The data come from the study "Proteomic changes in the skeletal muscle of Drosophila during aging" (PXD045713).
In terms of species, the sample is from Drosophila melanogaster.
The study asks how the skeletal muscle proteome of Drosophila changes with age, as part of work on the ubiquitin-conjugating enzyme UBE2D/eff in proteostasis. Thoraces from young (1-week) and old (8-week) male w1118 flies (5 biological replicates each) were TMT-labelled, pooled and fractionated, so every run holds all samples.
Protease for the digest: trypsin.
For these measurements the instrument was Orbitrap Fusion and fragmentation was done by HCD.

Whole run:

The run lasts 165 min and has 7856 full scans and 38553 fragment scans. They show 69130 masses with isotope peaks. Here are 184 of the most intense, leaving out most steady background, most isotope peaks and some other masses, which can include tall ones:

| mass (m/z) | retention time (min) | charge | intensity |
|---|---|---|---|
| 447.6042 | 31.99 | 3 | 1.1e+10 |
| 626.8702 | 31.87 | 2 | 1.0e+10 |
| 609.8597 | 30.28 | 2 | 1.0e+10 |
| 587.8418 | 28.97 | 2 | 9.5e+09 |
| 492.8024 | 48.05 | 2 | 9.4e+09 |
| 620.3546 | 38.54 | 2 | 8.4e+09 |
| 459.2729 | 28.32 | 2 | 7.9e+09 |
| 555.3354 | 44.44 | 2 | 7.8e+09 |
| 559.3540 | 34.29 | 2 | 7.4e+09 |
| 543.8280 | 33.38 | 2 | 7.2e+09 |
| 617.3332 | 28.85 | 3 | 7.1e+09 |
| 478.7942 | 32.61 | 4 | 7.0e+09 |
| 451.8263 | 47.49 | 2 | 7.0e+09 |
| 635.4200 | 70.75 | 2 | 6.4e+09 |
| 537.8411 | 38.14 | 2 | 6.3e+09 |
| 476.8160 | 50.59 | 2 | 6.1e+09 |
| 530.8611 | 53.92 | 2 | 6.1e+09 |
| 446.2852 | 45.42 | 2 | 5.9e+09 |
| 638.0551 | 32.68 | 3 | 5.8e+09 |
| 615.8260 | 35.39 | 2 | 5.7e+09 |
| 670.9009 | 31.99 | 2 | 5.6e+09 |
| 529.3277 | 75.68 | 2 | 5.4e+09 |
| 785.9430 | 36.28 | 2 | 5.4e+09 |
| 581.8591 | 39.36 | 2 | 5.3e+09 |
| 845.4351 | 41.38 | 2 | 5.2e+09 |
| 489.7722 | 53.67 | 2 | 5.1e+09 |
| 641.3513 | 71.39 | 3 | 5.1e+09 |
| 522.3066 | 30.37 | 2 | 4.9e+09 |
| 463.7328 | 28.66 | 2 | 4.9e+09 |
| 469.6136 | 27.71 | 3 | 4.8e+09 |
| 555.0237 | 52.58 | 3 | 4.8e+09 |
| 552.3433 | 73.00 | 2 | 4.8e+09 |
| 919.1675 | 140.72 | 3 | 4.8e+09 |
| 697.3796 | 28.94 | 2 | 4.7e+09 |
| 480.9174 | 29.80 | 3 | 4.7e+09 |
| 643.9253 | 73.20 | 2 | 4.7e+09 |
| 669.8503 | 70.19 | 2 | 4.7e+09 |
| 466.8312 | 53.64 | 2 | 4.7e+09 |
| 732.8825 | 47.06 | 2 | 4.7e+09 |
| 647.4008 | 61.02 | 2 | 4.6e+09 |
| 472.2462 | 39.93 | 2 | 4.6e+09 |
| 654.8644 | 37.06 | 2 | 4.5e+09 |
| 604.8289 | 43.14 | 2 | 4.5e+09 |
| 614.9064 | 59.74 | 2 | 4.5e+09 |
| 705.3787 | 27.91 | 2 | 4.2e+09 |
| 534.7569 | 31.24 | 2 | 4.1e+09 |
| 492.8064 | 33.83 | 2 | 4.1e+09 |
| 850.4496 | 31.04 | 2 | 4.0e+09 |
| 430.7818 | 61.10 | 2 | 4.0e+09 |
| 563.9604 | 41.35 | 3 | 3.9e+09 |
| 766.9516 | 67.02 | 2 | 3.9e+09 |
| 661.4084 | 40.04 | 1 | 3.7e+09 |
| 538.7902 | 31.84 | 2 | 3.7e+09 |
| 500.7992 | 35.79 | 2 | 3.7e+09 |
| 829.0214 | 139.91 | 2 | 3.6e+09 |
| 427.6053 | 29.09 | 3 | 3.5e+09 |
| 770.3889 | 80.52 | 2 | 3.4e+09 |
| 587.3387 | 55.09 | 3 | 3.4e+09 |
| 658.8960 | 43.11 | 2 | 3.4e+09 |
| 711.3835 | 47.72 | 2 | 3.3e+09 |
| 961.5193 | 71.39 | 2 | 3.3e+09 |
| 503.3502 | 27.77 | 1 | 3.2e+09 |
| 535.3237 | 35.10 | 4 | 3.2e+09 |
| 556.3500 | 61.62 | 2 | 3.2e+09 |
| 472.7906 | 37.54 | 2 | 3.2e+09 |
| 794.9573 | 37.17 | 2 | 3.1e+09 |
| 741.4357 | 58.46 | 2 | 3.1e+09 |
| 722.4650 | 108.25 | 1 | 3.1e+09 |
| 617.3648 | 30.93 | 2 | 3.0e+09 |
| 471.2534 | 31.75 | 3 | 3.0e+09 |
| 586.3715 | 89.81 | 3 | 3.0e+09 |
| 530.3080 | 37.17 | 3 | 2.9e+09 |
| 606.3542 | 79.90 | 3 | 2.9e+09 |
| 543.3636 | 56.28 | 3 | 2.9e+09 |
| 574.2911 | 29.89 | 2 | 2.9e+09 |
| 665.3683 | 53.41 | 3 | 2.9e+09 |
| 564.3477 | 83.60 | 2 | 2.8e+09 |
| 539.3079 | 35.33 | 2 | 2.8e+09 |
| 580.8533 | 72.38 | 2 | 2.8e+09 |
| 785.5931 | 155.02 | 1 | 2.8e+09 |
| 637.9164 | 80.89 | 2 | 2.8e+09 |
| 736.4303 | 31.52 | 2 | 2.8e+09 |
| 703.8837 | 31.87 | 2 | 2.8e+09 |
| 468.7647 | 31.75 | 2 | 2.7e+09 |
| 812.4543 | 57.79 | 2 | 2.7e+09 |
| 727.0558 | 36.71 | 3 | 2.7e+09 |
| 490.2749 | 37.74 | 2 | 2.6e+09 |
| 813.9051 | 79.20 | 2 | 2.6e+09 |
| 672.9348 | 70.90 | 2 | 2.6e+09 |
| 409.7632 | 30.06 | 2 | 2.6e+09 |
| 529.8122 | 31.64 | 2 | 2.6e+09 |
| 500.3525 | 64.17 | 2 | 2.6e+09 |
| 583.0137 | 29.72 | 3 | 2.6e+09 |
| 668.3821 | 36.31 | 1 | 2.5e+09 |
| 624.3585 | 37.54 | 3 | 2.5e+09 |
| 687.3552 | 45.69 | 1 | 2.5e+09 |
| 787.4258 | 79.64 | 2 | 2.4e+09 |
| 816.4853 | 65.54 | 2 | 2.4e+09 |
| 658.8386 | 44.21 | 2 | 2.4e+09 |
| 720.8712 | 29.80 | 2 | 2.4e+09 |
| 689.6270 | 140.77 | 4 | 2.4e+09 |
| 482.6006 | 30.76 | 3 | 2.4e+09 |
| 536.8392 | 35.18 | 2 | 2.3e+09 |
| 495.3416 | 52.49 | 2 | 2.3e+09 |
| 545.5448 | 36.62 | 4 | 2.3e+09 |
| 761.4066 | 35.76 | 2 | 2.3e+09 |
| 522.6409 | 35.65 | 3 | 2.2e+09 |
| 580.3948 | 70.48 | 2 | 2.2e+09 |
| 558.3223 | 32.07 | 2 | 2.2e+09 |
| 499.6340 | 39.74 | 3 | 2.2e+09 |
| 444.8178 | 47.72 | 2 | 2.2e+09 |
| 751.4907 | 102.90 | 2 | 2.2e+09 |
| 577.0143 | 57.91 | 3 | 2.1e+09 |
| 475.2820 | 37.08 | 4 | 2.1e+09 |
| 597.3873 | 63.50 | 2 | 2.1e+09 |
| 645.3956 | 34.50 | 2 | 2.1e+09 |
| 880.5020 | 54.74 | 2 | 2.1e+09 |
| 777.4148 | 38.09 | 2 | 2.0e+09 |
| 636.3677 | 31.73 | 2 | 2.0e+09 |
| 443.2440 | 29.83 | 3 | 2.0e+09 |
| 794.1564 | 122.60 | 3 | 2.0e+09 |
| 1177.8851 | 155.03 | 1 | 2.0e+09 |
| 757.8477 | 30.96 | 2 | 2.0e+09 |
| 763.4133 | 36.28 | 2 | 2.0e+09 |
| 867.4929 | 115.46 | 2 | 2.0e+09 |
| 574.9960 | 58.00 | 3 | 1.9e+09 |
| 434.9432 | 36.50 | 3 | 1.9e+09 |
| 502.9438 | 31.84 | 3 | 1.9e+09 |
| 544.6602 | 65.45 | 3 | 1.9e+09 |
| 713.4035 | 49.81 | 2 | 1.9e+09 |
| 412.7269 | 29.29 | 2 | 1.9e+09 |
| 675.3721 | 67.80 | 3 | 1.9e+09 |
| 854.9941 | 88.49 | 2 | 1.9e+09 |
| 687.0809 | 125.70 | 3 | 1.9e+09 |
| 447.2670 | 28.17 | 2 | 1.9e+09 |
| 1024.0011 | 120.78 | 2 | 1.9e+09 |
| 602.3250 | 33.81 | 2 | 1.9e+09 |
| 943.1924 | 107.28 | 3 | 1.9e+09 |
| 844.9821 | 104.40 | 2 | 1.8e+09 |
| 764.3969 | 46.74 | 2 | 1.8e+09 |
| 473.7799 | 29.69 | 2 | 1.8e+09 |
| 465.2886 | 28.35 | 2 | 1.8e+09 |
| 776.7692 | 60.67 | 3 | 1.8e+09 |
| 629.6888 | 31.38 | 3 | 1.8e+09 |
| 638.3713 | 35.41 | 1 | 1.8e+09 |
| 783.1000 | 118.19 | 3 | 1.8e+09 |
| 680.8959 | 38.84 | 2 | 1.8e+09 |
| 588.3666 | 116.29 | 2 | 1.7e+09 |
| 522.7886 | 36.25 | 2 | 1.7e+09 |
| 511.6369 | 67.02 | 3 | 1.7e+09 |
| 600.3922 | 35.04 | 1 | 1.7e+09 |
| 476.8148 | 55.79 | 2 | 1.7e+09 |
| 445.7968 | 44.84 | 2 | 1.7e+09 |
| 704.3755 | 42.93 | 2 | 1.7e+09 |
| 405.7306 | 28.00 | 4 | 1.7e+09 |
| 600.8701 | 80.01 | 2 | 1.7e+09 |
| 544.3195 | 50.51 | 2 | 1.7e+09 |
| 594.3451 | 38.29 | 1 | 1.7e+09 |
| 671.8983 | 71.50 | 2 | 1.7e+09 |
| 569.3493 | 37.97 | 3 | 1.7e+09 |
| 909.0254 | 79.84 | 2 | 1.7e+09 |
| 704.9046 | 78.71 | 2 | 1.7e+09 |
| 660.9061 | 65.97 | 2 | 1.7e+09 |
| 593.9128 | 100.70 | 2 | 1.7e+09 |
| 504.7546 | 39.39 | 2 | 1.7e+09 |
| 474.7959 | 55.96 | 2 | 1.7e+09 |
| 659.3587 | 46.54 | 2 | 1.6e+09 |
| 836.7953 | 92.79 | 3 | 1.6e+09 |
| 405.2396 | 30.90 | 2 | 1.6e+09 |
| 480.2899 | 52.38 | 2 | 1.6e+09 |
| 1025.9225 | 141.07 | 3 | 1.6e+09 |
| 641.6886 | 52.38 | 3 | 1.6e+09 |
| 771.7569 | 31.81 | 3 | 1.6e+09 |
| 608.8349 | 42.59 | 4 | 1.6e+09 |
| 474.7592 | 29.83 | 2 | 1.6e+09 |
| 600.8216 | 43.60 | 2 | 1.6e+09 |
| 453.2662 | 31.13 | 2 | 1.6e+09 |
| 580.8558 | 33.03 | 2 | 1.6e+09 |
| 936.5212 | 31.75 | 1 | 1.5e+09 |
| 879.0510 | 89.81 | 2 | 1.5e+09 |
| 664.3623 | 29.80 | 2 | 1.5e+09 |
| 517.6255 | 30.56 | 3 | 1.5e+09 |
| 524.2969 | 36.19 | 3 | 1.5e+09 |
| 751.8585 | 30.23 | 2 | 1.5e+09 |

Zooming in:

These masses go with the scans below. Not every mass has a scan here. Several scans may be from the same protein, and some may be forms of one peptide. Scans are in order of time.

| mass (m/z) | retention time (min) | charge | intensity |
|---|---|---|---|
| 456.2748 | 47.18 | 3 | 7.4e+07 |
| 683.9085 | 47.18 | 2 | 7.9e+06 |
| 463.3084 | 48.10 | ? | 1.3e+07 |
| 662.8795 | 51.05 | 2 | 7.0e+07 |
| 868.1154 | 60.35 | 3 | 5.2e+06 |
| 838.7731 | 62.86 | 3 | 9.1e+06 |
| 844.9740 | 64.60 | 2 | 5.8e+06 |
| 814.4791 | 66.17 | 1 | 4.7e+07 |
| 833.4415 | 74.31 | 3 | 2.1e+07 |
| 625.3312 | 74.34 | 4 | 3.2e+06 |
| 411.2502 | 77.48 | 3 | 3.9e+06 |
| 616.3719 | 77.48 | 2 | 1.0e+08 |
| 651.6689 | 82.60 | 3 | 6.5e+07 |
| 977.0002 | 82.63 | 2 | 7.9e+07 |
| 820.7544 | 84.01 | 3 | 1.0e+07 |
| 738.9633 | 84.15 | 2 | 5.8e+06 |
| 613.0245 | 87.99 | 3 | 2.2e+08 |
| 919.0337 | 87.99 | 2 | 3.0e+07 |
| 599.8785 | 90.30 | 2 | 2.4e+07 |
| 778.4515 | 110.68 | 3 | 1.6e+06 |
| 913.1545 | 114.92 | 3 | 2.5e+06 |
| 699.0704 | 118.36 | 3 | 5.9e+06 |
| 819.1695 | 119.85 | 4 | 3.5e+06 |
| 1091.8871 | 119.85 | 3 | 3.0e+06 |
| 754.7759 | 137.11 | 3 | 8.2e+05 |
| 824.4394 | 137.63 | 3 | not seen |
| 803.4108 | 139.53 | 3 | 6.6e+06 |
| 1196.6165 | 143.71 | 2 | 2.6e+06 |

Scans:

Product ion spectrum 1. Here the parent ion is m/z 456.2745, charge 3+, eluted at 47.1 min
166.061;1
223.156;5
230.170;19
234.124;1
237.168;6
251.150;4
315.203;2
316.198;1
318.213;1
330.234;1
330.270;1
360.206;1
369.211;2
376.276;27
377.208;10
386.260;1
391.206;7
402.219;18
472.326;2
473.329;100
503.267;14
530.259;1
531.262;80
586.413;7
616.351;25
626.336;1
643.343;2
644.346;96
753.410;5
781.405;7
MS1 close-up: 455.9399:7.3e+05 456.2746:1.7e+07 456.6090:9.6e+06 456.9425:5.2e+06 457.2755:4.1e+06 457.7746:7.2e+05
Fragment ions:
- 376.276: y1
- 473.329: y2
- 237.168: y2(2+)
- 586.413: y3
- 402.219: b2
- 531.262: b3
- 644.346: b4
- 781.405: b5
- 391.206: b5(2+)
- 626.336: b4-18
- 503.267: a3
- 616.351: a4
- 753.410: a5
- 223.156: LH-28 internal
- 251.150: LH internal
- 230.170: intact tag
Top hit: (+229.16)-GDELHLPK(+229.16)
ID confidence: near certain, 99%
From: Solute carrier family 66 member 2 (BcDNA:SD10385, M9PEZ6)

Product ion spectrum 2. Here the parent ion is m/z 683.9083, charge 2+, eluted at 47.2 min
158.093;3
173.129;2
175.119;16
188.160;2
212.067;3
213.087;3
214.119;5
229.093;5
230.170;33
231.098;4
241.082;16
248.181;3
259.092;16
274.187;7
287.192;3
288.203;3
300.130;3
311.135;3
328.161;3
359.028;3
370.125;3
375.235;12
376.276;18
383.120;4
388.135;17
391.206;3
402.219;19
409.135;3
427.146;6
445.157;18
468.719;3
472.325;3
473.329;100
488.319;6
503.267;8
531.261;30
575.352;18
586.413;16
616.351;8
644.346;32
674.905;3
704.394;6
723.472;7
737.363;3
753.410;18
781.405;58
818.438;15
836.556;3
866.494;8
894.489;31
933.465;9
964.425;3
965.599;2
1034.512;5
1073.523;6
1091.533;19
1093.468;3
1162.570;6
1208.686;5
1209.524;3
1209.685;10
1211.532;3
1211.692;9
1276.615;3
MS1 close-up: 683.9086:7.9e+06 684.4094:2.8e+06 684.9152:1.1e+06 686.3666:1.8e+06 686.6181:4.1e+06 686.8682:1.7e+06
Same neutral mass as scan 1, at another charge and at about the same time. The peaks in common include scan 1's b2, b3, b4, b5, b5(2+), y1, y2 and y3.
Fragment ions:
- 376.276: y1
- 473.329: y2
- 586.413: y3
- 723.472: y4
- 836.556: y5
- 965.599: y6
- 287.192: b1
- 402.219: b2
- 531.261: b3
- 644.346: b4
- 781.405: b5
- 391.206: b5(2+)
- 894.489: b6
- 503.267: a3
- 616.351: a4
- 753.410: a5
- 866.494: a6
- 674.905: precursor-18(2+)
- 230.170: intact tag
Top hit: (+229.16)-GDELHLPK(+229.16)
ID confidence: near certain, 99%
From: Solute carrier family 66 member 2 (BcDNA:SD10385, M9PEZ6)

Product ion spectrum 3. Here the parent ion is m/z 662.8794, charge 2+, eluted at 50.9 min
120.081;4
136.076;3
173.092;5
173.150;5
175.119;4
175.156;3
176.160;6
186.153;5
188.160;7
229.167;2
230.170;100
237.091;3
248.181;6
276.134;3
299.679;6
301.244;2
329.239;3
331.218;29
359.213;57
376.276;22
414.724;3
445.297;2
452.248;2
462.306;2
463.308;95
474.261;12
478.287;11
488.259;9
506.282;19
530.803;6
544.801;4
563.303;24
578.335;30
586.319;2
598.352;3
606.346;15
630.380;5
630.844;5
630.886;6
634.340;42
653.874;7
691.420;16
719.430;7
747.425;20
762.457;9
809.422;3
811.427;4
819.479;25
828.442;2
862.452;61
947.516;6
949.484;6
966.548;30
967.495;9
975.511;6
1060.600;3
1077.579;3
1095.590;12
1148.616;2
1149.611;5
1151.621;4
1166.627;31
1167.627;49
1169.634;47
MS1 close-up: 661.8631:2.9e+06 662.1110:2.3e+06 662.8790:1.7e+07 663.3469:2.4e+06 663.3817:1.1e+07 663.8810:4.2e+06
Fragment ions:
- 376.276: y1
- 463.308: y2
- 578.335: y3
- 691.420: y4
- 762.457: y5
- 819.479: y6
- 966.548: y7
- 359.213: b1
- 506.282: b2
- 563.303: b3
- 634.340: b4
- 747.425: b5
- 862.452: b6
- 949.484: b7
- 445.297: y2-18
- 331.218: a1
- 478.287: a2
- 606.346: a4
- 719.430: a5
- 653.874: precursor-18(2+)
- 276.134: FGA internal
- 120.081: immonium F
- 230.170: intact tag
Top hit: (+229.16)-EFGAIDSK(+229.16)
ID confidence: near certain, 99%
From: Kinesin light chain (Klc, P46824)

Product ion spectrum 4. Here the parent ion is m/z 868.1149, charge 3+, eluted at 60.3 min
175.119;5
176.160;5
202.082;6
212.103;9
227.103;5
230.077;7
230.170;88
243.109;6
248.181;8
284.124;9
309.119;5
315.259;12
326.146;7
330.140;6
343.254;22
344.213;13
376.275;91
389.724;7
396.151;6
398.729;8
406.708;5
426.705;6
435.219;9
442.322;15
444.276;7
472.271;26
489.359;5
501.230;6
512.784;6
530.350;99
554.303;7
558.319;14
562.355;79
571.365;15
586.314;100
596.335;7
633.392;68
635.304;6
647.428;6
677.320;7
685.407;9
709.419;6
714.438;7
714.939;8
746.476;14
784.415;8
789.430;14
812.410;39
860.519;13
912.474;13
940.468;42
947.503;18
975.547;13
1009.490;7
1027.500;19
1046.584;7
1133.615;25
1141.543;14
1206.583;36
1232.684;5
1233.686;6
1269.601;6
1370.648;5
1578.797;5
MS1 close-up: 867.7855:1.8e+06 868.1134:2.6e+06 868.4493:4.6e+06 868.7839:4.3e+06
Fragment ions:
- 376.275: y1
- 562.355: y2
- 633.392: y3
- 746.476: y4
- 860.519: y5
- 975.547: y6
- 1046.584: y7
- 1133.615: y8
- 1232.684: y9
- 344.213: b1
- 472.271: b2
- 586.314: b3
- 812.410: b5
- 940.468: b7
- 1027.500: b8
- 1141.543: b9
- 1269.601: b10
- 1370.648: b11
- 1009.490: b8-18
- 444.276: a2
- 558.319: a3
- 784.415: a5
- 912.474: a7
- 202.082: SN internal
- 212.103: NP internal
- 227.103: PE internal
- 230.077: DN internal
- 243.109: QN internal
- 284.124: PEG internal
- 330.140: SNQ internal
- 230.170: intact tag
- 1233.686: y9 M+1
Top hit: (+229.16)-NQNPEGASNQTVSADNLAWK(+229.16)
ID confidence: near certain, 99%
From: E3 ubiquitin-protein ligase Ufd4 (Ufd4, Q9VL06)

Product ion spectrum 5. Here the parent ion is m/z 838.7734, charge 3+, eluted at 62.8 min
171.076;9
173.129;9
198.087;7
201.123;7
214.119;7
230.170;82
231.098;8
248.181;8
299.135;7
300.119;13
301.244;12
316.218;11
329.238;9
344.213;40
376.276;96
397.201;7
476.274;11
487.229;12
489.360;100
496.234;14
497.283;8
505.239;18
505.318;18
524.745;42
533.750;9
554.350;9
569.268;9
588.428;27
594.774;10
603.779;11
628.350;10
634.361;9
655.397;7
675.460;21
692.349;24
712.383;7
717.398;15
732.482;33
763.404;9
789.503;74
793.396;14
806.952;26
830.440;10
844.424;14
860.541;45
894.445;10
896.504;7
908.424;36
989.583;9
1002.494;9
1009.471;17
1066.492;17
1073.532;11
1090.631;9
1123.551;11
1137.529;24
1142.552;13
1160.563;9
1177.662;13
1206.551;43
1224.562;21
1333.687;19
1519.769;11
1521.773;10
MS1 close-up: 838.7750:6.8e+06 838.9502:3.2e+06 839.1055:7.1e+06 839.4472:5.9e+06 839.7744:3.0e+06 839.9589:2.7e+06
Fragment ions:
- 376.276: y1
- 489.360: y2
- 588.428: y3
- 675.460: y4
- 732.482: y5
- 789.503: y6
- 860.541: y7
- 989.583: y8
- 1090.631: y9
- 1177.662: y10
- 329.238: b1
- 476.274: b2
- 692.349: b4
- 793.396: b5
- 908.424: b6
- 1009.471: b7
- 1066.492: b8
- 1137.529: b9
- 1224.562: b10
- 628.350: b4-64
- 844.424: b6-64
- 1002.494: b8-64
- 1073.532: b9-64
- 1160.563: b10-64
- 1206.551: b10-18
- 301.244: a1
- 173.129: SI-28 internal
- 201.123: SI internal
- 231.098: TE internal
- 230.170: intact tag
Top hit: (+229.16)-VM(+15.99)TDTDTGASISTEAGGSVLK(+229.16)
ID confidence: near certain, 99%
From: Solute carrier family 66 member 2 (BcDNA:SD10385, M9PEZ6)
Probably mixed in: (+229.16)-NPLTQMEEEK(+229.16) (2+, m/z 838.95): y2 505.318, b3 554.350, y3 634.361, b4 655.397, y4 763.404, y5 894.445, y7 1123.551, y9 1333.687

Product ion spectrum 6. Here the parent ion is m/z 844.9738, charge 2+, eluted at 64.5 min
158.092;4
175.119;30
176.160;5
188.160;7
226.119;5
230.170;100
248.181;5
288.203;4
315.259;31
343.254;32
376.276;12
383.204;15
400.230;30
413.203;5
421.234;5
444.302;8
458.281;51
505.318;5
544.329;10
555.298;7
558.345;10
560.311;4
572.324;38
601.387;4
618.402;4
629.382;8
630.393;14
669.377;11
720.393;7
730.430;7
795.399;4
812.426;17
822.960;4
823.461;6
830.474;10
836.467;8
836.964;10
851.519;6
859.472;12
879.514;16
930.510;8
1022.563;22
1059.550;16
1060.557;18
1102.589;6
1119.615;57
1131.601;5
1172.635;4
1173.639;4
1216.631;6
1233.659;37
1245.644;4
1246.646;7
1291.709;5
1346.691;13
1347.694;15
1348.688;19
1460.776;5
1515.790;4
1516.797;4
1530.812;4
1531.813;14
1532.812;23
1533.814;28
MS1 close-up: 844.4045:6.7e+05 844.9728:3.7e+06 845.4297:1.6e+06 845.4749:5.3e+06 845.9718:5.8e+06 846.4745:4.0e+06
Fragment ions:
- 175.119: y1
- 288.203: y2
- 630.393: y5
- 830.474: y7
- 1060.557: y9
- 1131.601: y10
- 1245.644: y11
- 1346.691: y12
- 343.254: b1
- 444.302: b2
- 558.345: b3
- 629.382: b4
- 730.430: b5
- 859.472: b6
- 930.510: b7
- 1059.550: b8
- 1172.635: b9
- 158.092: y1-17
- 315.259: a1
- 601.387: a4
- 836.467: precursor-17(2+)
- 230.170: intact tag
- 836.964: precursor-17(2+) M+1
- 1173.639: b9 M+1
- 1347.694: y12 M+1
- 1348.688: y12 M+2
Top hit: (+229.16)-LTNATEAELQTIR
ID confidence: near certain, 99%
From: Alanine--tRNA ligase, mitochondrial (AlaRS-m, Q9VRJ1)

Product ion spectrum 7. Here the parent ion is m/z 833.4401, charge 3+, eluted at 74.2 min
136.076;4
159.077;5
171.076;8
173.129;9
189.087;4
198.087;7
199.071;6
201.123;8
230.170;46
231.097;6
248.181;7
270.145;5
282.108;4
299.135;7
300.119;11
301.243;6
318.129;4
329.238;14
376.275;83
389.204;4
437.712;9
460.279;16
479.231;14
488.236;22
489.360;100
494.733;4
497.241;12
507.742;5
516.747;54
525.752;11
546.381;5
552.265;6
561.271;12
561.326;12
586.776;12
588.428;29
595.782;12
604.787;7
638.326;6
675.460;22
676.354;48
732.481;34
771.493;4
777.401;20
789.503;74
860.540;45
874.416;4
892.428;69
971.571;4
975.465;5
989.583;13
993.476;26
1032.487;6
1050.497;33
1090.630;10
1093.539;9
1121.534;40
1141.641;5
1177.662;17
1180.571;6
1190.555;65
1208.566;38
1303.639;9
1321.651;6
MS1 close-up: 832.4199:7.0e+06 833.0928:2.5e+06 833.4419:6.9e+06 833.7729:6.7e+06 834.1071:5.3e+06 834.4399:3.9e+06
Compared with scan 5, this peptide measures about 16.00 Da lighter. Shared peaks include that scan's y3, y4, y5, y6, y7, y8, y9 and y10. Shifted by that mass: that scan's b2 to 460.279, b4 to 676.354, b5 to 777.401, b6 to 892.428, b7 to 993.476.
Fragment ions:
- 376.275: y1
- 489.360: y2
- 588.428: y3
- 675.460: y4
- 732.481: y5
- 789.503: y6
- 860.540: y7
- 989.583: y8
- 1090.630: y9
- 1177.662: y10
- 329.238: b1
- 460.279: b2
- 561.326: b3
- 676.354: b4
- 777.401: b5
- 892.428: b6
- 993.476: b7
- 1050.497: b8
- 1121.534: b9
- 1208.566: b10
- 1321.651: b11
- 771.493: y6-18
- 971.571: y8-18
- 874.416: b6-18
- 975.465: b7-18
- 1032.487: b8-18
- 1190.555: b10-18
- 1303.639: b11-18
- 301.243: a1
- 1093.539: a9
- 1180.571: a10
- 159.077: TG internal
- 171.076: ST-18 internal
- 173.129: SI-28 internal
- 189.087: ST internal
- 201.123: SI internal
- 231.097: TE internal
- 300.119: TDT-18 internal
- 318.129: TDT internal
- 389.204: SIST internal
- 230.170: intact tag
Top hit: (+229.16)-VMTDTDTGASISTEAGGSVLK(+229.16)
ID confidence: near certain, 99%
From: Solute carrier family 66 member 2 (BcDNA:SD10385, M9PEZ6)

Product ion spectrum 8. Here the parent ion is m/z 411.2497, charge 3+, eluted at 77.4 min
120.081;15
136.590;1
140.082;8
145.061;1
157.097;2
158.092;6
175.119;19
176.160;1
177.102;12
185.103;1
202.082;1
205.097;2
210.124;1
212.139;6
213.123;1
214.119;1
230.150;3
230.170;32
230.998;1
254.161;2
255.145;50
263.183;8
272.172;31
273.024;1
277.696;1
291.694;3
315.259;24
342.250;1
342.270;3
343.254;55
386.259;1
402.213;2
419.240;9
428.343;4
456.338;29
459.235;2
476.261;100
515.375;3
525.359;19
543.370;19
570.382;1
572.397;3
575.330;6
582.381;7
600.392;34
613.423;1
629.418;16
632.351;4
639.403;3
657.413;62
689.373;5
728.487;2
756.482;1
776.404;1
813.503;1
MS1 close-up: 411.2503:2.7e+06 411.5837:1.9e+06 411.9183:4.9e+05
Fragment ions:
- 175.119: y1
- 272.172: y2
- 136.590: y2(2+)
- 419.240: y3
- 210.124: y3(2+)
- 476.261: y4
- 575.330: y5
- 632.351: y6
- 689.373: y7
- 776.404: y8
- 343.254: b1
- 456.338: b2
- 543.370: b3
- 600.392: b4
- 657.413: b5
- 756.482: b6
- 813.503: b7
- 158.092: y1-17
- 254.161: y2-18
- 255.145: y2-17
- 402.213: y3-17
- 459.235: y4-17
- 525.359: b3-18
- 582.381: b4-18
- 639.403: b5-18
- 315.259: a1
- 428.343: a2
- 515.375: a3
- 572.397: a4
- 629.418: a5
- 728.487: a6
- 145.061: SG internal
- 157.097: GV internal
- 177.102: GF-28 internal
- 202.082: SGG internal
- 205.097: GF internal
- 214.119: GGV internal
- 120.081: immonium F
- 230.170: intact tag
Top hit: (+229.16)-ILSGGVGFPR
ID confidence: near certain, 99%
From: Casein kinase I isoform alpha (CkIalpha, P54367)

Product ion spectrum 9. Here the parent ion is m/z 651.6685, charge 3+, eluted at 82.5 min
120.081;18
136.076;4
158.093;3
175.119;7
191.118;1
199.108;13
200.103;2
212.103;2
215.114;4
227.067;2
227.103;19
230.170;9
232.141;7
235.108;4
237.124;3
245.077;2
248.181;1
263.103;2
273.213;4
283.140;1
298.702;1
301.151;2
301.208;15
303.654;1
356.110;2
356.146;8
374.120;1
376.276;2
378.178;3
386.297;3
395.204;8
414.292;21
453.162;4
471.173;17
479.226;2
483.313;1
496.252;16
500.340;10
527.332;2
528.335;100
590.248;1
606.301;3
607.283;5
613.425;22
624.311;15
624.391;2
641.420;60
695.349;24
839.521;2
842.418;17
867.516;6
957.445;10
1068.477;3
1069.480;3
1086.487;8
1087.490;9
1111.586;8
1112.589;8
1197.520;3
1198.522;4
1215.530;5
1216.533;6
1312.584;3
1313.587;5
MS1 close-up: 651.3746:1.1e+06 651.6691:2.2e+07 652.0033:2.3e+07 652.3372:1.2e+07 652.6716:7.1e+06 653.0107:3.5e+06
Fragment ions:
- 175.119: y1
- 232.141: y2
- 395.204: y3
- 496.252: y4
- 624.311: y5
- 695.349: y6
- 842.418: y7
- 957.445: y8
- 479.226: y8(2+)
- 1086.487: y9
- 1215.530: y10
- 1312.584: y11
- 301.208: b1
- 414.292: b2
- 528.335: b3
- 641.420: b4
- 867.516: b6
- 1111.586: b8
- 158.093: y1-17
- 215.114: y2-17
- 378.178: y3-17
- 606.301: y5-18
- 607.283: y5-17
- 303.654: y5-18(2+)
- 1068.477: y9-18
- 1197.520: y10-18
- 624.391: b4-17
- 273.213: a1
- 386.297: a2
- 500.340: a3
- 613.425: a4
- 839.521: a6
- 199.108: PE-28 internal
- 200.103: AQ internal
- 227.067: ED-18 internal
- 227.103: PE internal
- 235.108: DF-28 internal
- 245.077: ED internal
- 263.103: DF internal
- 283.140: AQT-18 internal
- 301.151: AQT internal
- 356.110: EED-18 internal
- 356.146: PEE internal
- 374.120: EED internal
- 471.173: PEED internal
- 120.081: immonium F
- 136.076: immonium Y
- 230.170: intact tag
- 1069.480: y9-18 M+1
- 1087.490: y9 M+1
- 1112.589: b8 M+1
- 1198.522: y10-18 M+1
- 1216.533: y10 M+1
Top hit: (+229.16)-ALNLPEEDFAQTYGR
ID confidence: near certain, 99%
From: Sulfurtransferase (Tst1, Q9VG33)

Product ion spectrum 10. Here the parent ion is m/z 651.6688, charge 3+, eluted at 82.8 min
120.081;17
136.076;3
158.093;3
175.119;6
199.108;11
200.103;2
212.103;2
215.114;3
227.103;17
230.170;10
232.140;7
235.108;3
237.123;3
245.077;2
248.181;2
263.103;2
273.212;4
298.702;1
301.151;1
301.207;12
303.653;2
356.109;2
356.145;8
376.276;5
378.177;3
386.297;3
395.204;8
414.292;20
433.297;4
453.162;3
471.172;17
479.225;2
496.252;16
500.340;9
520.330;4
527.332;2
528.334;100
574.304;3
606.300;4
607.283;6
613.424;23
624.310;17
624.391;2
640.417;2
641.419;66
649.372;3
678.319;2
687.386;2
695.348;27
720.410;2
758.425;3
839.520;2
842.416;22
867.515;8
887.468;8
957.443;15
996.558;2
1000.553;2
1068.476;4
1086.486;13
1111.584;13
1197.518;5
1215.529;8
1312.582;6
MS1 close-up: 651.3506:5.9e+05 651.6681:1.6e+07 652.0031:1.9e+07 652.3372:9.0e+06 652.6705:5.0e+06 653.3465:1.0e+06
Same precursor as scan 9 and at about the same time. The peaks in common include that scan's y5, y6, y7, y8, y8(2+), y9, y10 and y11.
Fragment ions:
- 175.119: y1
- 232.140: y2
- 395.204: y3
- 496.252: y4
- 624.310: y5
- 695.348: y6
- 842.416: y7
- 957.443: y8
- 479.225: y8(2+)
- 1086.486: y9
- 1215.529: y10
- 1312.582: y11
- 301.207: b1
- 414.292: b2
- 528.334: b3
- 641.419: b4
- 867.515: b6
- 996.558: b7
- 1111.584: b8
- 158.093: y1-17
- 215.114: y2-17
- 378.177: y3-17
- 606.300: y5-18
- 607.283: y5-17
- 303.653: y5-18(2+)
- 678.319: y6-17
- 1068.476: y9-18
- 1197.518: y10-18
- 624.391: b4-17
- 273.212: a1
- 386.297: a2
- 500.340: a3
- 613.424: a4
- 839.520: a6
- 199.108: PE-28 internal
- 200.103: AQ internal
- 227.103: PE internal
- 235.108: DF-28 internal
- 245.077: ED internal
- 263.103: DF internal
- 301.151: AQT internal
- 356.145: PEE internal
- 471.172: PEED internal
- 120.081: immonium F
- 136.076: immonium Y
- 230.170: intact tag
Top hit: (+229.16)-ALNLPEEDFAQTYGR
ID confidence: near certain, 99%
From: Sulfurtransferase (Tst1, Q9VG33)

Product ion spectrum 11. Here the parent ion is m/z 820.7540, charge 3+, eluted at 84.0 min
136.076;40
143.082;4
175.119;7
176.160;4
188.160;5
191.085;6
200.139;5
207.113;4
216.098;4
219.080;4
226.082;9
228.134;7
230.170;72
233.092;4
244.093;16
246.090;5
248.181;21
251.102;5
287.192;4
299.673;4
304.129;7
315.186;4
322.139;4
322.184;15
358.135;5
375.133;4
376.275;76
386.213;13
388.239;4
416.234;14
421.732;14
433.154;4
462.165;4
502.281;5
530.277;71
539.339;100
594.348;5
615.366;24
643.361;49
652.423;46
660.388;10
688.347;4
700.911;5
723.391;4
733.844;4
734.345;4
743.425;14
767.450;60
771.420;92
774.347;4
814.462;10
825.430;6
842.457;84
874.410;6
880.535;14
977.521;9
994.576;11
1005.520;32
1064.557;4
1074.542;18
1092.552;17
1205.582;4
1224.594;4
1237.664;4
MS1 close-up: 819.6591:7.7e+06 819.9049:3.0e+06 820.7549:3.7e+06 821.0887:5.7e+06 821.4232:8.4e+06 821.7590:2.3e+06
Fragment ions:
- 376.275: y1
- 539.339: y2
- 652.423: y3
- 767.450: y4
- 880.535: y5
- 994.576: y6
- 1237.664: y8
- 287.192: b1
- 416.234: b2
- 530.277: b3
- 643.361: b4
- 771.420: b5
- 842.457: b6
- 1005.520: b7
- 1092.552: b8
- 825.430: b6-17
- 1074.542: b8-18
- 1205.582: b9-18
- 388.239: a2
- 502.281: a3
- 615.366: a4
- 743.425: a5
- 814.462: a6
- 977.521: a7
- 1064.557: a8
- 191.085: SM-28 internal
- 200.139: NL-28 internal
- 216.098: EN-28 internal
- 219.080: SM internal
- 226.082: EN-18 internal
- 228.134: NL internal
- 233.092: YS-18 internal
- 244.093: EN internal
- 246.090: MN internal
- 251.102: YS internal
- 304.129: AYS-18 internal
- 322.139: AYS internal
- 358.135: NEN internal
- 375.133: MNE internal
- 462.165: SMNE internal
- 136.076: immonium Y
- 230.170: intact tag
Top hit: (+229.16)-GENLQAYSMNENLDIYK(+229.16)
ID confidence: near certain, 99%
From: Chitinase-like protein Idgf2 (Idgf2, Q9V3D4)

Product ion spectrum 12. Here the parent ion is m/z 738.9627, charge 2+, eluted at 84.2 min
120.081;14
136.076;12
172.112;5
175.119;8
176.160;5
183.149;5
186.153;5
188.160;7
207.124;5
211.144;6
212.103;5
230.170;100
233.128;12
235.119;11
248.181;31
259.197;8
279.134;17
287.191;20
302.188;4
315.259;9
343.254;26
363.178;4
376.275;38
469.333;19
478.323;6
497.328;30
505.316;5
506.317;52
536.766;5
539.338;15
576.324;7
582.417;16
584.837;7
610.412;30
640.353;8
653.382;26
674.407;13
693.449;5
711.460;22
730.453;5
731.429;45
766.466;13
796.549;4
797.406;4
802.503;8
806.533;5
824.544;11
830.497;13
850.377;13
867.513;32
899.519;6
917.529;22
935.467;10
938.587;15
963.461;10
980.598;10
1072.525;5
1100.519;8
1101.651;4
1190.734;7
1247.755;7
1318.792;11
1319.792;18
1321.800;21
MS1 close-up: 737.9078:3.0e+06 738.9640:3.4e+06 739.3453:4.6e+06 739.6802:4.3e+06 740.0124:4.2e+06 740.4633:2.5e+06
Fragment ions:
- 376.275: y1
- 539.338: y2
- 653.382: y3
- 766.466: y4
- 867.513: y5
- 980.598: y6
- 1190.734: y8
- 287.191: b1
- 497.328: b3
- 610.412: b4
- 711.460: b5
- 824.544: b6
- 938.587: b7
- 1101.651: b8
- 693.449: b5-18
- 806.533: b6-18
- 259.197: a1
- 469.333: a3
- 582.417: a4
- 796.549: a6
- 730.453: precursor-17(2+)
- 136.076: immonium Y
- 230.170: intact tag
Top hit: (+229.16)-GPLITINYK(+229.16)
ID confidence: near certain, 99%
From: N-acetylgalactosaminyltransferase 7 (Pgant7, Q8MV48)

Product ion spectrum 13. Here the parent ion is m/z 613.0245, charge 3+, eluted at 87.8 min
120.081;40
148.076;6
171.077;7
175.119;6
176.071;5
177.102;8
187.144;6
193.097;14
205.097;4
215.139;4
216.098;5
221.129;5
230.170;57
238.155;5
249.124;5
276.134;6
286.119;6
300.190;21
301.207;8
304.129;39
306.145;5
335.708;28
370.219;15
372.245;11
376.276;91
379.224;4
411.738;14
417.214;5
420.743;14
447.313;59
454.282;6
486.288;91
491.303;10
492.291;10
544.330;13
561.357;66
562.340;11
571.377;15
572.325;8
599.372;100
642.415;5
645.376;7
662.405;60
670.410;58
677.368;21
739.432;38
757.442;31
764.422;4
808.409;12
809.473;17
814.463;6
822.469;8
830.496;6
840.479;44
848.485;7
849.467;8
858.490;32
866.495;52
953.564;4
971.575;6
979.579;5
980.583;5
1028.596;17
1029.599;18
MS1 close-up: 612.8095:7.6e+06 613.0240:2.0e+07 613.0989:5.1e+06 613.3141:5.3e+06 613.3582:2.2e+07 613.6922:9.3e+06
Fragment ions:
- 376.276: y1
- 447.313: y2
- 561.357: y3
- 662.405: y4
- 809.473: y5
- 866.495: y6
- 979.579: y7
- 301.207: b1
- 372.245: b2
- 486.288: b3
- 599.372: b4
- 670.410: b5
- 757.442: b6
- 858.490: b7
- 971.575: b8
- 1028.596: b9
- 544.330: y3-17
- 645.376: y4-17
- 848.485: y6-18
- 849.467: y6-17
- 739.432: b6-18
- 840.479: b7-18
- 953.564: b8-18
- 571.377: a4
- 642.415: a5
- 830.496: a7
- 177.102: GF-28 internal
- 187.144: TL-28 internal
- 205.097: GF internal
- 215.139: TL internal
- 216.098: TN internal
- 221.129: FT-28 internal
- 249.124: FT internal
- 306.145: GFT internal
- 120.081: immonium F
- 230.170: intact tag
- 980.583: y7 M+1
- 1029.599: b9 M+1
Top hit: (+229.16)-AANLASTLGFTNAK(+229.16)
ID confidence: near certain, 99%
From: Sulfurtransferase (Tst1, Q9VG33)

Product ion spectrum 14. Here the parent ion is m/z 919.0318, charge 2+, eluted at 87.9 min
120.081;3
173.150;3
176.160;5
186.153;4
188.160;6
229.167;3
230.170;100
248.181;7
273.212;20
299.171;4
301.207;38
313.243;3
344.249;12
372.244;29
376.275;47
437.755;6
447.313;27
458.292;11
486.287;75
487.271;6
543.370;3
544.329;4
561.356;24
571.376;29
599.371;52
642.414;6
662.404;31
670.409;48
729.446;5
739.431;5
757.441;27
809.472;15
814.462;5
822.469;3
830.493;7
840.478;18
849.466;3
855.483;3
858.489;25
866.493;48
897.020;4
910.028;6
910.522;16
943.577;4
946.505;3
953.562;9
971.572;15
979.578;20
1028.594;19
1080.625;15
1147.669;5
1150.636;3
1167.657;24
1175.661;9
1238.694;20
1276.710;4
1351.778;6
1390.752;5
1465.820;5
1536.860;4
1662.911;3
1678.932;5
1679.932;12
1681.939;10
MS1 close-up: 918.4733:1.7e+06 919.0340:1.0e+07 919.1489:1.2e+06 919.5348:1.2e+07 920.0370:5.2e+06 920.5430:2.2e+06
The same neutral mass as scan 13, at another charge and at about the same time. Shared peaks include scan 13's b9, y1, y2, y3, y4, y5, y6 and y7.
Fragment ions:
- 376.275: y1
- 447.313: y2
- 561.356: y3
- 662.404: y4
- 809.472: y5
- 866.493: y6
- 979.578: y7
- 1080.625: y8
- 1167.657: y9
- 1238.694: y10
- 1351.778: y11
- 1465.820: y12
- 1536.860: y13
- 301.207: b1
- 372.244: b2
- 486.287: b3
- 599.371: b4
- 670.409: b5
- 757.441: b6
- 858.489: b7
- 971.572: b8
- 1028.594: b9
- 1175.661: b10
- 1276.710: b11
- 1390.752: b12
- 544.329: y3-17
- 849.466: y6-17
- 1150.636: y9-17
- 739.431: b6-18
- 840.478: b7-18
- 953.562: b8-18
- 273.212: a1
- 344.249: a2
- 458.292: a3
- 571.376: a4
- 642.414: a5
- 729.446: a6
- 830.493: a7
- 943.577: a8
- 1147.669: a10
- 910.028: precursor-18(2+)
- 910.522: precursor-17(2+)
- 299.171: ANL internal
- 120.081: immonium F
- 230.170: intact tag
Top hit: (+229.16)-AANLASTLGFTNAK(+229.16)
ID confidence: near certain, 99%
From: Sulfurtransferase (Tst1, Q9VG33)

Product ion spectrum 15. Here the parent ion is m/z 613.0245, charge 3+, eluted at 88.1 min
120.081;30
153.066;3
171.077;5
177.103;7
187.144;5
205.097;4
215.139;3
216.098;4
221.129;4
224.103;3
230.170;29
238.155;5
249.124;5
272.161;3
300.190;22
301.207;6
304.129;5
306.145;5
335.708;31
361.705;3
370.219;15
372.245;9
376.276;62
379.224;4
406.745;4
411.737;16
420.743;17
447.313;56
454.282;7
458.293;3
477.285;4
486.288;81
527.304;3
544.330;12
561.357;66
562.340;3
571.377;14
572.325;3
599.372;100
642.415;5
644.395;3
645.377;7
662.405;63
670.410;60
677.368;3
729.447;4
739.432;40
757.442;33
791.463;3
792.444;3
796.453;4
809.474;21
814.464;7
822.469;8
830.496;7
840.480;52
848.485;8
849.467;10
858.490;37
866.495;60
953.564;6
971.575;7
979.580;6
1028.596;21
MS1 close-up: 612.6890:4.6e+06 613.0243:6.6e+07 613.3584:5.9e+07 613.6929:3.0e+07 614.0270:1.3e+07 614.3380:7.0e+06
Same precursor as scan 13 and at about the same time. Recurring here: scan 13's b9, y1, y2, y3, y4, y5, y6 and y7.
Fragment ions:
- 376.276: y1
- 447.313: y2
- 561.357: y3
- 662.405: y4
- 809.474: y5
- 866.495: y6
- 979.580: y7
- 301.207: b1
- 372.245: b2
- 486.288: b3
- 599.372: b4
- 670.410: b5
- 757.442: b6
- 858.490: b7
- 971.575: b8
- 1028.596: b9
- 544.330: y3-17
- 644.395: y4-18
- 645.377: y4-17
- 791.463: y5-18
- 792.444: y5-17
- 848.485: y6-18
- 849.467: y6-17
- 739.432: b6-18
- 840.480: b7-18
- 953.564: b8-18
- 458.293: a3
- 571.377: a4
- 642.415: a5
- 729.447: a6
- 830.496: a7
- 177.103: GF-28 internal
- 187.144: TL-28 internal
- 205.097: GF internal
- 215.139: TL internal
- 216.098: TN internal
- 221.129: FT-28 internal
- 249.124: FT internal
- 272.161: LAS internal
- 306.145: GFT internal
- 120.081: immonium F
- 230.170: intact tag
Top hit: (+229.16)-AANLASTLGFTNAK(+229.16)
ID confidence: near certain, 99%
From: Sulfurtransferase (Tst1, Q9VG33)

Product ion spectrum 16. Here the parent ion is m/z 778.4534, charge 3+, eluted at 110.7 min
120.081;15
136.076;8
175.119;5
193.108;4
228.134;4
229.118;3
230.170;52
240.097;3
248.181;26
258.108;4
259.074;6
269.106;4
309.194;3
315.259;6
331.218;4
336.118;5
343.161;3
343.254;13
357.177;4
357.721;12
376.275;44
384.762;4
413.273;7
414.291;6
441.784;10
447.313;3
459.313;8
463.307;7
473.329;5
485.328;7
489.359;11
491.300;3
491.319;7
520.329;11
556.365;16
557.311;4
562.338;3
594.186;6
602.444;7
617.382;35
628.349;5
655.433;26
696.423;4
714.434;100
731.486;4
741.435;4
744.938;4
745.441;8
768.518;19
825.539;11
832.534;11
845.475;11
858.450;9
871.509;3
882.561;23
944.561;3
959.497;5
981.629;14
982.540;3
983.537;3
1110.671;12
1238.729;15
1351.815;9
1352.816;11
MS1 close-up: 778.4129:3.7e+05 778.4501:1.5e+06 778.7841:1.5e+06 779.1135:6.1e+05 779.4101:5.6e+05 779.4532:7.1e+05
Fragment ions:
- 376.275: y1
- 463.307: y2
- 520.329: y3
- 617.382: y4
- 309.194: y4(2+)
- 714.434: y5
- 357.721: y5(2+)
- 845.475: y6
- 982.540: y7
- 343.254: b1
- 414.291: b2
- 485.328: b3
- 556.365: b4
- 655.433: b5
- 768.518: b6
- 825.539: b7
- 882.561: b8
- 981.629: b9
- 1110.671: b10
- 1238.729: b11
- 1351.815: b12
- 744.938: b13(2+)
- 696.423: y5-18
- 315.259: a1
- 228.134: LGG internal
- 229.118: VE internal
- 240.097: EQ-18 internal
- 258.108: EQ internal
- 269.106: HM internal
- 343.161: GGVE internal
- 357.177: VEQ internal
- 230.170: intact tag
- 983.537: y7 M+1
- 1352.816: b12 M+1
Top hit: (+229.16)-LAAAVLGGVEQIHMPPGSK(+229.16)
ID confidence: near certain, 99%
From: rRNA 2'-O-methyltransferase fibrillarin (Fib, Q9W1V3)

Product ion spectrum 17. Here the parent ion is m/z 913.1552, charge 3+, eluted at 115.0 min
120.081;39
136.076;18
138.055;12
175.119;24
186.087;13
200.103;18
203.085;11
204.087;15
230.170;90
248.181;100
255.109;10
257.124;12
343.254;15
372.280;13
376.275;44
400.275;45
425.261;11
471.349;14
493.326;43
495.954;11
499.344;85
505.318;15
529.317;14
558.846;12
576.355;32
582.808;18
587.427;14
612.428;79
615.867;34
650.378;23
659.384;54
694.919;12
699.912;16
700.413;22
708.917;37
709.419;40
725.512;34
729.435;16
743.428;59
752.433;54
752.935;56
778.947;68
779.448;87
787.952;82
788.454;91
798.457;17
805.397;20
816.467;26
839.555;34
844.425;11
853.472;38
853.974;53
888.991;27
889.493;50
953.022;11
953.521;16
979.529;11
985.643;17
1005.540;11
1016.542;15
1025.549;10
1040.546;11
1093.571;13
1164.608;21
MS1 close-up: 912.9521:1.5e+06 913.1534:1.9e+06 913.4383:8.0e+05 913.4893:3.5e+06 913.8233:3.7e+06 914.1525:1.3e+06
Fragment ions:
- 587.427: b1
- 985.643: b5
- 493.326: b5(2+)
- 558.846: b6(2+)
- 615.867: b7(2+)
- 659.384: b8(2+)
- 708.917: b9(2+)
- 752.433: b10(2+)
- 787.952: b11(2+)
- 853.472: b12(2+)
- 888.991: b13(2+)
- 953.022: b14(2+)
- 650.378: b8-18(2+)
- 699.912: b9-18(2+)
- 743.428: b10-18(2+)
- 778.947: b11-18(2+)
- 1016.542: b16-17(2+)
- 257.124: AQG internal
- 230.170: intact tag
- 700.413: b9-18(2+) M+1
- 709.419: b9(2+) M+1
- 752.935: b10(2+) M+1
- 779.448: b11-18(2+) M+1
- 788.454: b11(2+) M+1
- 853.974: b12(2+) M+1
- 889.493: b13(2+) M+1
- 953.521: b14(2+) M+1
Top hit: (+229.16)-K(+229.16)LGIDMNSVSAMAQSGLMAQGVA
ID confidence: near certain, 99%
From: RE66761p (Tom70, Q8MT29)

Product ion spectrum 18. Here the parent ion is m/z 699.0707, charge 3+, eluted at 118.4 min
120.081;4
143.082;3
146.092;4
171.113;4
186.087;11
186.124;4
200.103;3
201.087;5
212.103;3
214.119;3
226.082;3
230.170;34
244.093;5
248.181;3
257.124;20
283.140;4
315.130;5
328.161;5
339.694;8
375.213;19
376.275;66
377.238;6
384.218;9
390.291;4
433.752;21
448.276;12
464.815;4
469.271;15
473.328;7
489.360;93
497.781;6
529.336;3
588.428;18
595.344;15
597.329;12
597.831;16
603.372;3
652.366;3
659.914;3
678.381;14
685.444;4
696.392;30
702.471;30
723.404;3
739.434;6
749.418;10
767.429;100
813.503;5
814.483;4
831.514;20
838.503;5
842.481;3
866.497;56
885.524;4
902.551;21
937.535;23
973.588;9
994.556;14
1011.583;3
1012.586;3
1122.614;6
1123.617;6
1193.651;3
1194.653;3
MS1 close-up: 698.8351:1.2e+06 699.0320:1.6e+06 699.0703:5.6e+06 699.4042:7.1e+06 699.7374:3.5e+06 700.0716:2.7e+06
Fragment ions:
- 376.275: y1
- 489.360: y2
- 588.428: y3
- 702.471: y4
- 831.514: y5
- 902.551: y6
- 973.588: y7
- 377.238: b1
- 448.276: b2
- 595.344: b3
- 696.392: b4
- 767.429: b5
- 866.497: b6
- 937.535: b7
- 994.556: b8
- 1122.614: b9
- 1193.651: b10
- 685.444: y4-17
- 813.503: y5-18
- 814.483: y5-17
- 885.524: y6-17
- 678.381: b4-18
- 749.418: b5-18
- 739.434: a5
- 838.503: a6
- 143.082: AA internal
- 171.113: AV internal
- 186.087: GQ internal
- 186.124: NV-28 internal
- 200.103: QA internal
- 201.087: AE internal
- 214.119: NV internal
- 226.082: EN-18 internal
- 244.093: EN internal
- 257.124: AGQ internal
- 315.130: AEN internal
- 328.161: AGQA internal
- 120.081: immonium F
- 230.170: intact tag
- 1123.617: b9 M+1
- 1194.653: b10 M+1
Top hit: (+229.16)-FAFTAVAGQAAENVLK(+229.16)
ID confidence: near certain, 99%
From: Alanine--tRNA ligase, mitochondrial (AlaRS-m, Q9VRJ1)

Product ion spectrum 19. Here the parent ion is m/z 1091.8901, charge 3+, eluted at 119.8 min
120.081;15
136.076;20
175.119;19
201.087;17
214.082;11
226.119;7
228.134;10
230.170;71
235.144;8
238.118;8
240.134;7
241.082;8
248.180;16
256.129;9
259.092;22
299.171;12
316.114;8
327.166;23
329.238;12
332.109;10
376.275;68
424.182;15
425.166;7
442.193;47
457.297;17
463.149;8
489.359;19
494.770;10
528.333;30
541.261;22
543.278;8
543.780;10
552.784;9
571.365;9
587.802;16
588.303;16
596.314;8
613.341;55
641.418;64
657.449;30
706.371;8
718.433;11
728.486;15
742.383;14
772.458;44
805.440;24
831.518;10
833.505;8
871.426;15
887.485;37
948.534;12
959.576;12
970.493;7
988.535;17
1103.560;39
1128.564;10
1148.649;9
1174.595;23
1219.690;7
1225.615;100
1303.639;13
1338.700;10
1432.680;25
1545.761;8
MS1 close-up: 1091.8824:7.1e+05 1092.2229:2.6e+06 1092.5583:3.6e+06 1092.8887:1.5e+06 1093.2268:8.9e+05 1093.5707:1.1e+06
Fragment ions:
- 175.119: y1
- 613.341: y6
- 742.383: y7
- 871.426: y8
- 970.493: y9
- 1128.564: y11
- 1225.615: y12
- 1338.700: y13
- 329.238: b1
- 457.297: b2
- 528.333: b3
- 641.418: b4
- 772.458: b5
- 887.485: b6
- 988.535: b7
- 1103.560: b8
- 1174.595: b9
- 1303.639: b10
- 1432.680: b11
- 1545.761: b12
- 596.314: y6-17
- 201.087: AE internal
- 228.134: VQ internal
- 238.118: PGT-18 internal
- 240.134: PAA internal
- 241.082: EE-18 internal
- 256.129: PGT internal
- 259.092: EE internal
- 316.114: DAE internal
- 332.109: DTD internal
- 463.149: MDTD internal
- 136.076: immonium Y
- 230.170: intact tag
Top hit: (+229.16)-VQALMDTDAEELYVQLPGTVEEPAAAQR
ID confidence: near certain, 99%
From: E3 ubiquitin-protein ligase Ufd4 (Ufd4, Q9VL06)

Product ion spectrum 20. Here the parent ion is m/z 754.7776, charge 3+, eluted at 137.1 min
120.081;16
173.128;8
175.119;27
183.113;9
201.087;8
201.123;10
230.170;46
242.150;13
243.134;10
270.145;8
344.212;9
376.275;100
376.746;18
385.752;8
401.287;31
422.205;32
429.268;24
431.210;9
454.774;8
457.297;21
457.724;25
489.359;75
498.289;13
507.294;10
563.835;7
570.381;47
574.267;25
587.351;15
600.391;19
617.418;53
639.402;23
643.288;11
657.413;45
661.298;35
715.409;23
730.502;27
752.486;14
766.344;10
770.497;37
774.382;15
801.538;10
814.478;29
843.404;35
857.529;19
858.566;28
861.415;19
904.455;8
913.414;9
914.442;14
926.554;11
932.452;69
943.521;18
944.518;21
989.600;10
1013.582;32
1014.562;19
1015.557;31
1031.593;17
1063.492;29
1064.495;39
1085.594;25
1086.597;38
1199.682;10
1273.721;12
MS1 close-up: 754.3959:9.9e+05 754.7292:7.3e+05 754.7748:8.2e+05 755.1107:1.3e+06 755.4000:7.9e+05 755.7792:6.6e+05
Fragment ions:
- 376.275: y1
- 489.359: y2
- 617.418: y3
- 730.502: y4
- 801.538: y5
- 858.566: y6
- 989.600: y7
- 344.212: b1
- 457.297: b2
- 570.381: b3
- 657.413: b4
- 770.497: b5
- 857.529: b6
- 1031.593: b8
- 1273.721: b10
- 600.391: y3-17
- 639.402: b4-18
- 752.486: b5-18
- 926.554: b7-18
- 1013.582: b8-18
- 1014.562: b8-17
- 173.128: IS-28 internal
- 183.113: IS-18 internal
- 201.123: IS internal
- 242.150: LQ internal
- 243.134: LE internal
- 230.170: intact tag
Top hit: (+229.16)-NLISISSSLEMGALQLK(+229.16)
ID confidence: near certain, 99%
From: Vacuolar protein sorting-associated protein 8 homolog (Vps8, Q9VRX2)

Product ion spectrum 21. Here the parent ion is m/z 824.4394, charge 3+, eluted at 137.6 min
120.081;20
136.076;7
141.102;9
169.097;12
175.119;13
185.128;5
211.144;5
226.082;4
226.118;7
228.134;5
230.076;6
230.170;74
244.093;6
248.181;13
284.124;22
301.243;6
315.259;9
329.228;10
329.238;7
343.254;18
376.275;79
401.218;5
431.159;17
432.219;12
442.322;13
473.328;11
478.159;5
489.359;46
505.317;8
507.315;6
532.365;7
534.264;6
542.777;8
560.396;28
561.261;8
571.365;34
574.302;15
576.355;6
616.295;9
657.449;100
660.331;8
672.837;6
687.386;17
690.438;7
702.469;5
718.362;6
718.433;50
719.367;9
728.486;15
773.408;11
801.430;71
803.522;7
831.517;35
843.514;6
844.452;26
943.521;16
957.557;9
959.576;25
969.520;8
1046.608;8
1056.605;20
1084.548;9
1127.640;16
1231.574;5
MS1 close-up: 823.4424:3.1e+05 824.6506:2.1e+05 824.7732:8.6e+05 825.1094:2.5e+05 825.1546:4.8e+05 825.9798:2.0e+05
Fragment ions:
- 175.119: y1
- 432.219: y4
- 561.261: y5
- 660.331: y6
- 773.408: y7
- 844.452: y8
- 943.521: y9
- 1056.605: y10
- 1127.640: y11
- 574.302: b3
- 687.386: b4
- 801.430: b5
- 969.520: b7
- 1084.548: b8
- 1231.574: b9
- 284.124: PAD internal
- 431.159: PADM(+15.99) internal
- 230.170: intact tag
Top hit: (+229.16)-DTQLNPADM(+15.99)LALVALVEAGER
ID confidence: near certain, 99%
From: Uncharacterized protein, isoform B (Spar, M9PDX2)

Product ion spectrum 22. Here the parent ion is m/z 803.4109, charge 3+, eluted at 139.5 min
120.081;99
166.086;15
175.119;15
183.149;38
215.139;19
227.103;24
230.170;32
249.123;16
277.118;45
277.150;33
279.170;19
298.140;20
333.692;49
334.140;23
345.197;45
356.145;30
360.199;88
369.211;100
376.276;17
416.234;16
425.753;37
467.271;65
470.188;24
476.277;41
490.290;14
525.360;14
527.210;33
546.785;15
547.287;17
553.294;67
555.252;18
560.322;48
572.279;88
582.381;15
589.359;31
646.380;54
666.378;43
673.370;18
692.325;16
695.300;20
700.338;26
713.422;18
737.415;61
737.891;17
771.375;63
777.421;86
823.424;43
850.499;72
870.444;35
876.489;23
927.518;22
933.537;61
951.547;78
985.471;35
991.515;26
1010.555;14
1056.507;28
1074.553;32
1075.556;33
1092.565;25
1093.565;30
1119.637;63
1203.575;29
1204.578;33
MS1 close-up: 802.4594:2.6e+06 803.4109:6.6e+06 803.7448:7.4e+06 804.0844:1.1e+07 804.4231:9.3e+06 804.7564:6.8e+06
Fragment ions:
- 175.119: y1
- 360.199: y3
- 572.279: y5
- 700.338: y6
- 771.375: y7
- 870.444: y8
- 985.471: y9
- 1056.507: y10
- 1203.575: y11
- 490.290: b2
- 589.359: b3
- 646.380: b4
- 777.421: b5
- 876.489: b6
- 991.515: b7
- 1092.565: b8
- 555.252: y5-17
- 525.360: b3-64
- 582.381: b4-64
- 713.422: b5-64
- 927.518: b7-64
- 1074.553: b8-18
- 334.140: FAD internal
- 120.081: immonium F
- 230.170: intact tag
- 1075.556: b8-18 M+1
- 1093.565: b8 M+1
- 1204.578: y11 M+1
Top hit: (+229.16)-M(+15.99)LVGMVDTIFADVAQPDQGR
ID confidence: near certain, 99%
From: rRNA 2'-O-methyltransferase fibrillarin (Fib, Q9W1V3)

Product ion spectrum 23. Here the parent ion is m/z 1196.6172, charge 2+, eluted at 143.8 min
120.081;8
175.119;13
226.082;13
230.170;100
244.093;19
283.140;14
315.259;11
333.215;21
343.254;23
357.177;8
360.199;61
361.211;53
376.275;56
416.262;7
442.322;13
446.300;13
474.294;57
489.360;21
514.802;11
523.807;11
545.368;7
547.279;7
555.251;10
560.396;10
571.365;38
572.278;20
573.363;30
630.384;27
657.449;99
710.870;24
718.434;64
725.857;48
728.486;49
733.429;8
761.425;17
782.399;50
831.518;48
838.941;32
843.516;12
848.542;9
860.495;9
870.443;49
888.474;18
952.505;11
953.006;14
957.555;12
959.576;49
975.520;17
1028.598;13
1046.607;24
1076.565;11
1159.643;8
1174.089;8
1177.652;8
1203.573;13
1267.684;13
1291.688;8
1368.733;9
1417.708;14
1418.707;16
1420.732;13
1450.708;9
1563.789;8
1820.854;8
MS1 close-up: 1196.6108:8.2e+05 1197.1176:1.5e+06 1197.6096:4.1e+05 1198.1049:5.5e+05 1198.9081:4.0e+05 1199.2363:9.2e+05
Compared with scan 22, this peptide measures about 15.99 Da lighter. Shared peaks include that scan's y1, y3, y5, y8 and y11. Moved by the same mass: that scan's b2 to 474.294, b3 to 573.363, b4 to 630.384, b5 to 761.425, b6 to 860.495.
Fragment ions:
- 175.119: y1
- 360.199: y3
- 572.278: y5
- 870.443: y8
- 1203.573: y11
- 1417.708: y13
- 361.211: b1
- 474.294: b2
- 573.363: b3
- 630.384: b4
- 761.425: b5
- 860.495: b6
- 975.520: b7
- 1076.565: b8
- 555.251: y5-17
- 333.215: a1
- 446.300: a2
- 545.368: a3
- 733.429: a5
- 357.177: ADVA internal
- 120.081: immonium F
- 230.170: intact tag
- 1418.707: y13 M+1
Top hit: (+229.16)-MLVGMVDTIFADVAQPDQGR
ID confidence: near certain, 99%
From: rRNA 2'-O-methyltransferase fibrillarin (Fib, Q9W1V3)

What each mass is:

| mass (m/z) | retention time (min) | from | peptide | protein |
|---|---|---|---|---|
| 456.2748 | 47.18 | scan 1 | (+229.16)-GDELHLPK(+229.16) | Solute carrier family 66 member 2 (M9PEZ6) |
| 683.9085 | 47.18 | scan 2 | (+229.16)-GDELHLPK(+229.16) | Solute carrier family 66 member 2 (M9PEZ6) |
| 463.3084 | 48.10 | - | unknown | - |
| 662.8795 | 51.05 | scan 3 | (+229.16)-EFGAIDSK(+229.16) | Klc |
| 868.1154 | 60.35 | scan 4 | (+229.16)-NQNPEGASNQTVSADNLAWK(+229.16) | Ufd4 |
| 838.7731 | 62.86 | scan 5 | (+229.16)-VM(+15.99)TDTDTGASISTEAGGSVLK(+229.16) | Solute carrier family 66 member 2 (M9PEZ6) |
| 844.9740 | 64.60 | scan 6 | (+229.16)-LTNATEAELQTIR | AlaRS-m |
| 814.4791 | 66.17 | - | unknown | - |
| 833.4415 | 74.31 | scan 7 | (+229.16)-VMTDTDTGASISTEAGGSVLK(+229.16) | Solute carrier family 66 member 2 (M9PEZ6) |
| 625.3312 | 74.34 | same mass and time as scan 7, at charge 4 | (+229.16)-VMTDTDTGASISTEAGGSVLK(+229.16) | Solute carrier family 66 member 2 (M9PEZ6) |
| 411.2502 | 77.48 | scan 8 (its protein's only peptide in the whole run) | (+229.16)-ILSGGVGFPR | CkIalpha (rests on one peptide) |
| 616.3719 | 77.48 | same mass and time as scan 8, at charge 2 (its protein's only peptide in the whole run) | (+229.16)-ILSGGVGFPR | CkIalpha (rests on one peptide) |
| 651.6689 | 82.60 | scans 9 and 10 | (+229.16)-ALNLPEEDFAQTYGR | Tst1 |
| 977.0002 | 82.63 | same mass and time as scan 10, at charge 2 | (+229.16)-ALNLPEEDFAQTYGR | Tst1 |
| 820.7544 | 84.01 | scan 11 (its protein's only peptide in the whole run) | (+229.16)-GENLQAYSMNENLDIYK(+229.16) | Idgf2 (rests on one peptide) |
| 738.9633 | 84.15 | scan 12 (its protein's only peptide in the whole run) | (+229.16)-GPLITINYK(+229.16) | Pgant7 (rests on one peptide) |
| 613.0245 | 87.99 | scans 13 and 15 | (+229.16)-AANLASTLGFTNAK(+229.16) | Tst1 |
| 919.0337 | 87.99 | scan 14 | (+229.16)-AANLASTLGFTNAK(+229.16) | Tst1 |
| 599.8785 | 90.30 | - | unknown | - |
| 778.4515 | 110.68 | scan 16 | (+229.16)-LAAAVLGGVEQIHMPPGSK(+229.16) | Fib |
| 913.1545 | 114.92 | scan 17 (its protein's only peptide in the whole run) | (+229.16)-K(+229.16)LGIDMNSVSAMAQSGLMAQGVA | Tom70 (rests on one peptide) |
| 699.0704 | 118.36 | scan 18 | (+229.16)-FAFTAVAGQAAENVLK(+229.16) | AlaRS-m |
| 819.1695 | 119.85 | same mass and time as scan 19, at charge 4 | (+229.16)-VQALMDTDAEELYVQLPGTVEEPAAAQR | Ufd4 |
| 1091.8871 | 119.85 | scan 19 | (+229.16)-VQALMDTDAEELYVQLPGTVEEPAAAQR | Ufd4 |
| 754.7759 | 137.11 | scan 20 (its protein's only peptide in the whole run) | (+229.16)-NLISISSSLEMGALQLK(+229.16) | Vps8 (rests on one peptide) |
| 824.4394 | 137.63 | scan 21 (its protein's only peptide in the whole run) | (+229.16)-DTQLNPADM(+15.99)LALVALVEAGER | Spar (rests on one peptide) |
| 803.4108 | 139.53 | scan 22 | (+229.16)-M(+15.99)LVGMVDTIFADVAQPDQGR | Fib |
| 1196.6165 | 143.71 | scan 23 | (+229.16)-MLVGMVDTIFADVAQPDQGR | Fib |

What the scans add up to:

- Scans 1, 2, 5 and 7: 2 peptides of Solute carrier family 66 member 2 (BcDNA:SD10385, M9PEZ6). These scans cover residues 112-140 of its 969 residues.
- Scans 4 and 19: 2 peptides of E3 ubiquitin-protein ligase Ufd4 (Ufd4, Q9VL06). These scans cover residues 657-684 and 1438-1457 of its 2727 residues.
- Scans 6 and 18: 2 peptides of Alanine--tRNA ligase, mitochondrial (AlaRS-m, Q9VRJ1). These scans cover residues 793-808 and 829-841 of its 1012 residues.
- Scans 9, 10, 13, 14 and 15: 2 peptides of Sulfurtransferase (Tst1, Q9VG33). These scans cover residues 47-61 and 83-96 of its 110 residues.
- Scans 16, 22 and 23: 2 peptides of rRNA 2'-O-methyltransferase fibrillarin (Fib, Q9W1V3). These scans cover residues 169-187 and 250-269 of its 344 residues.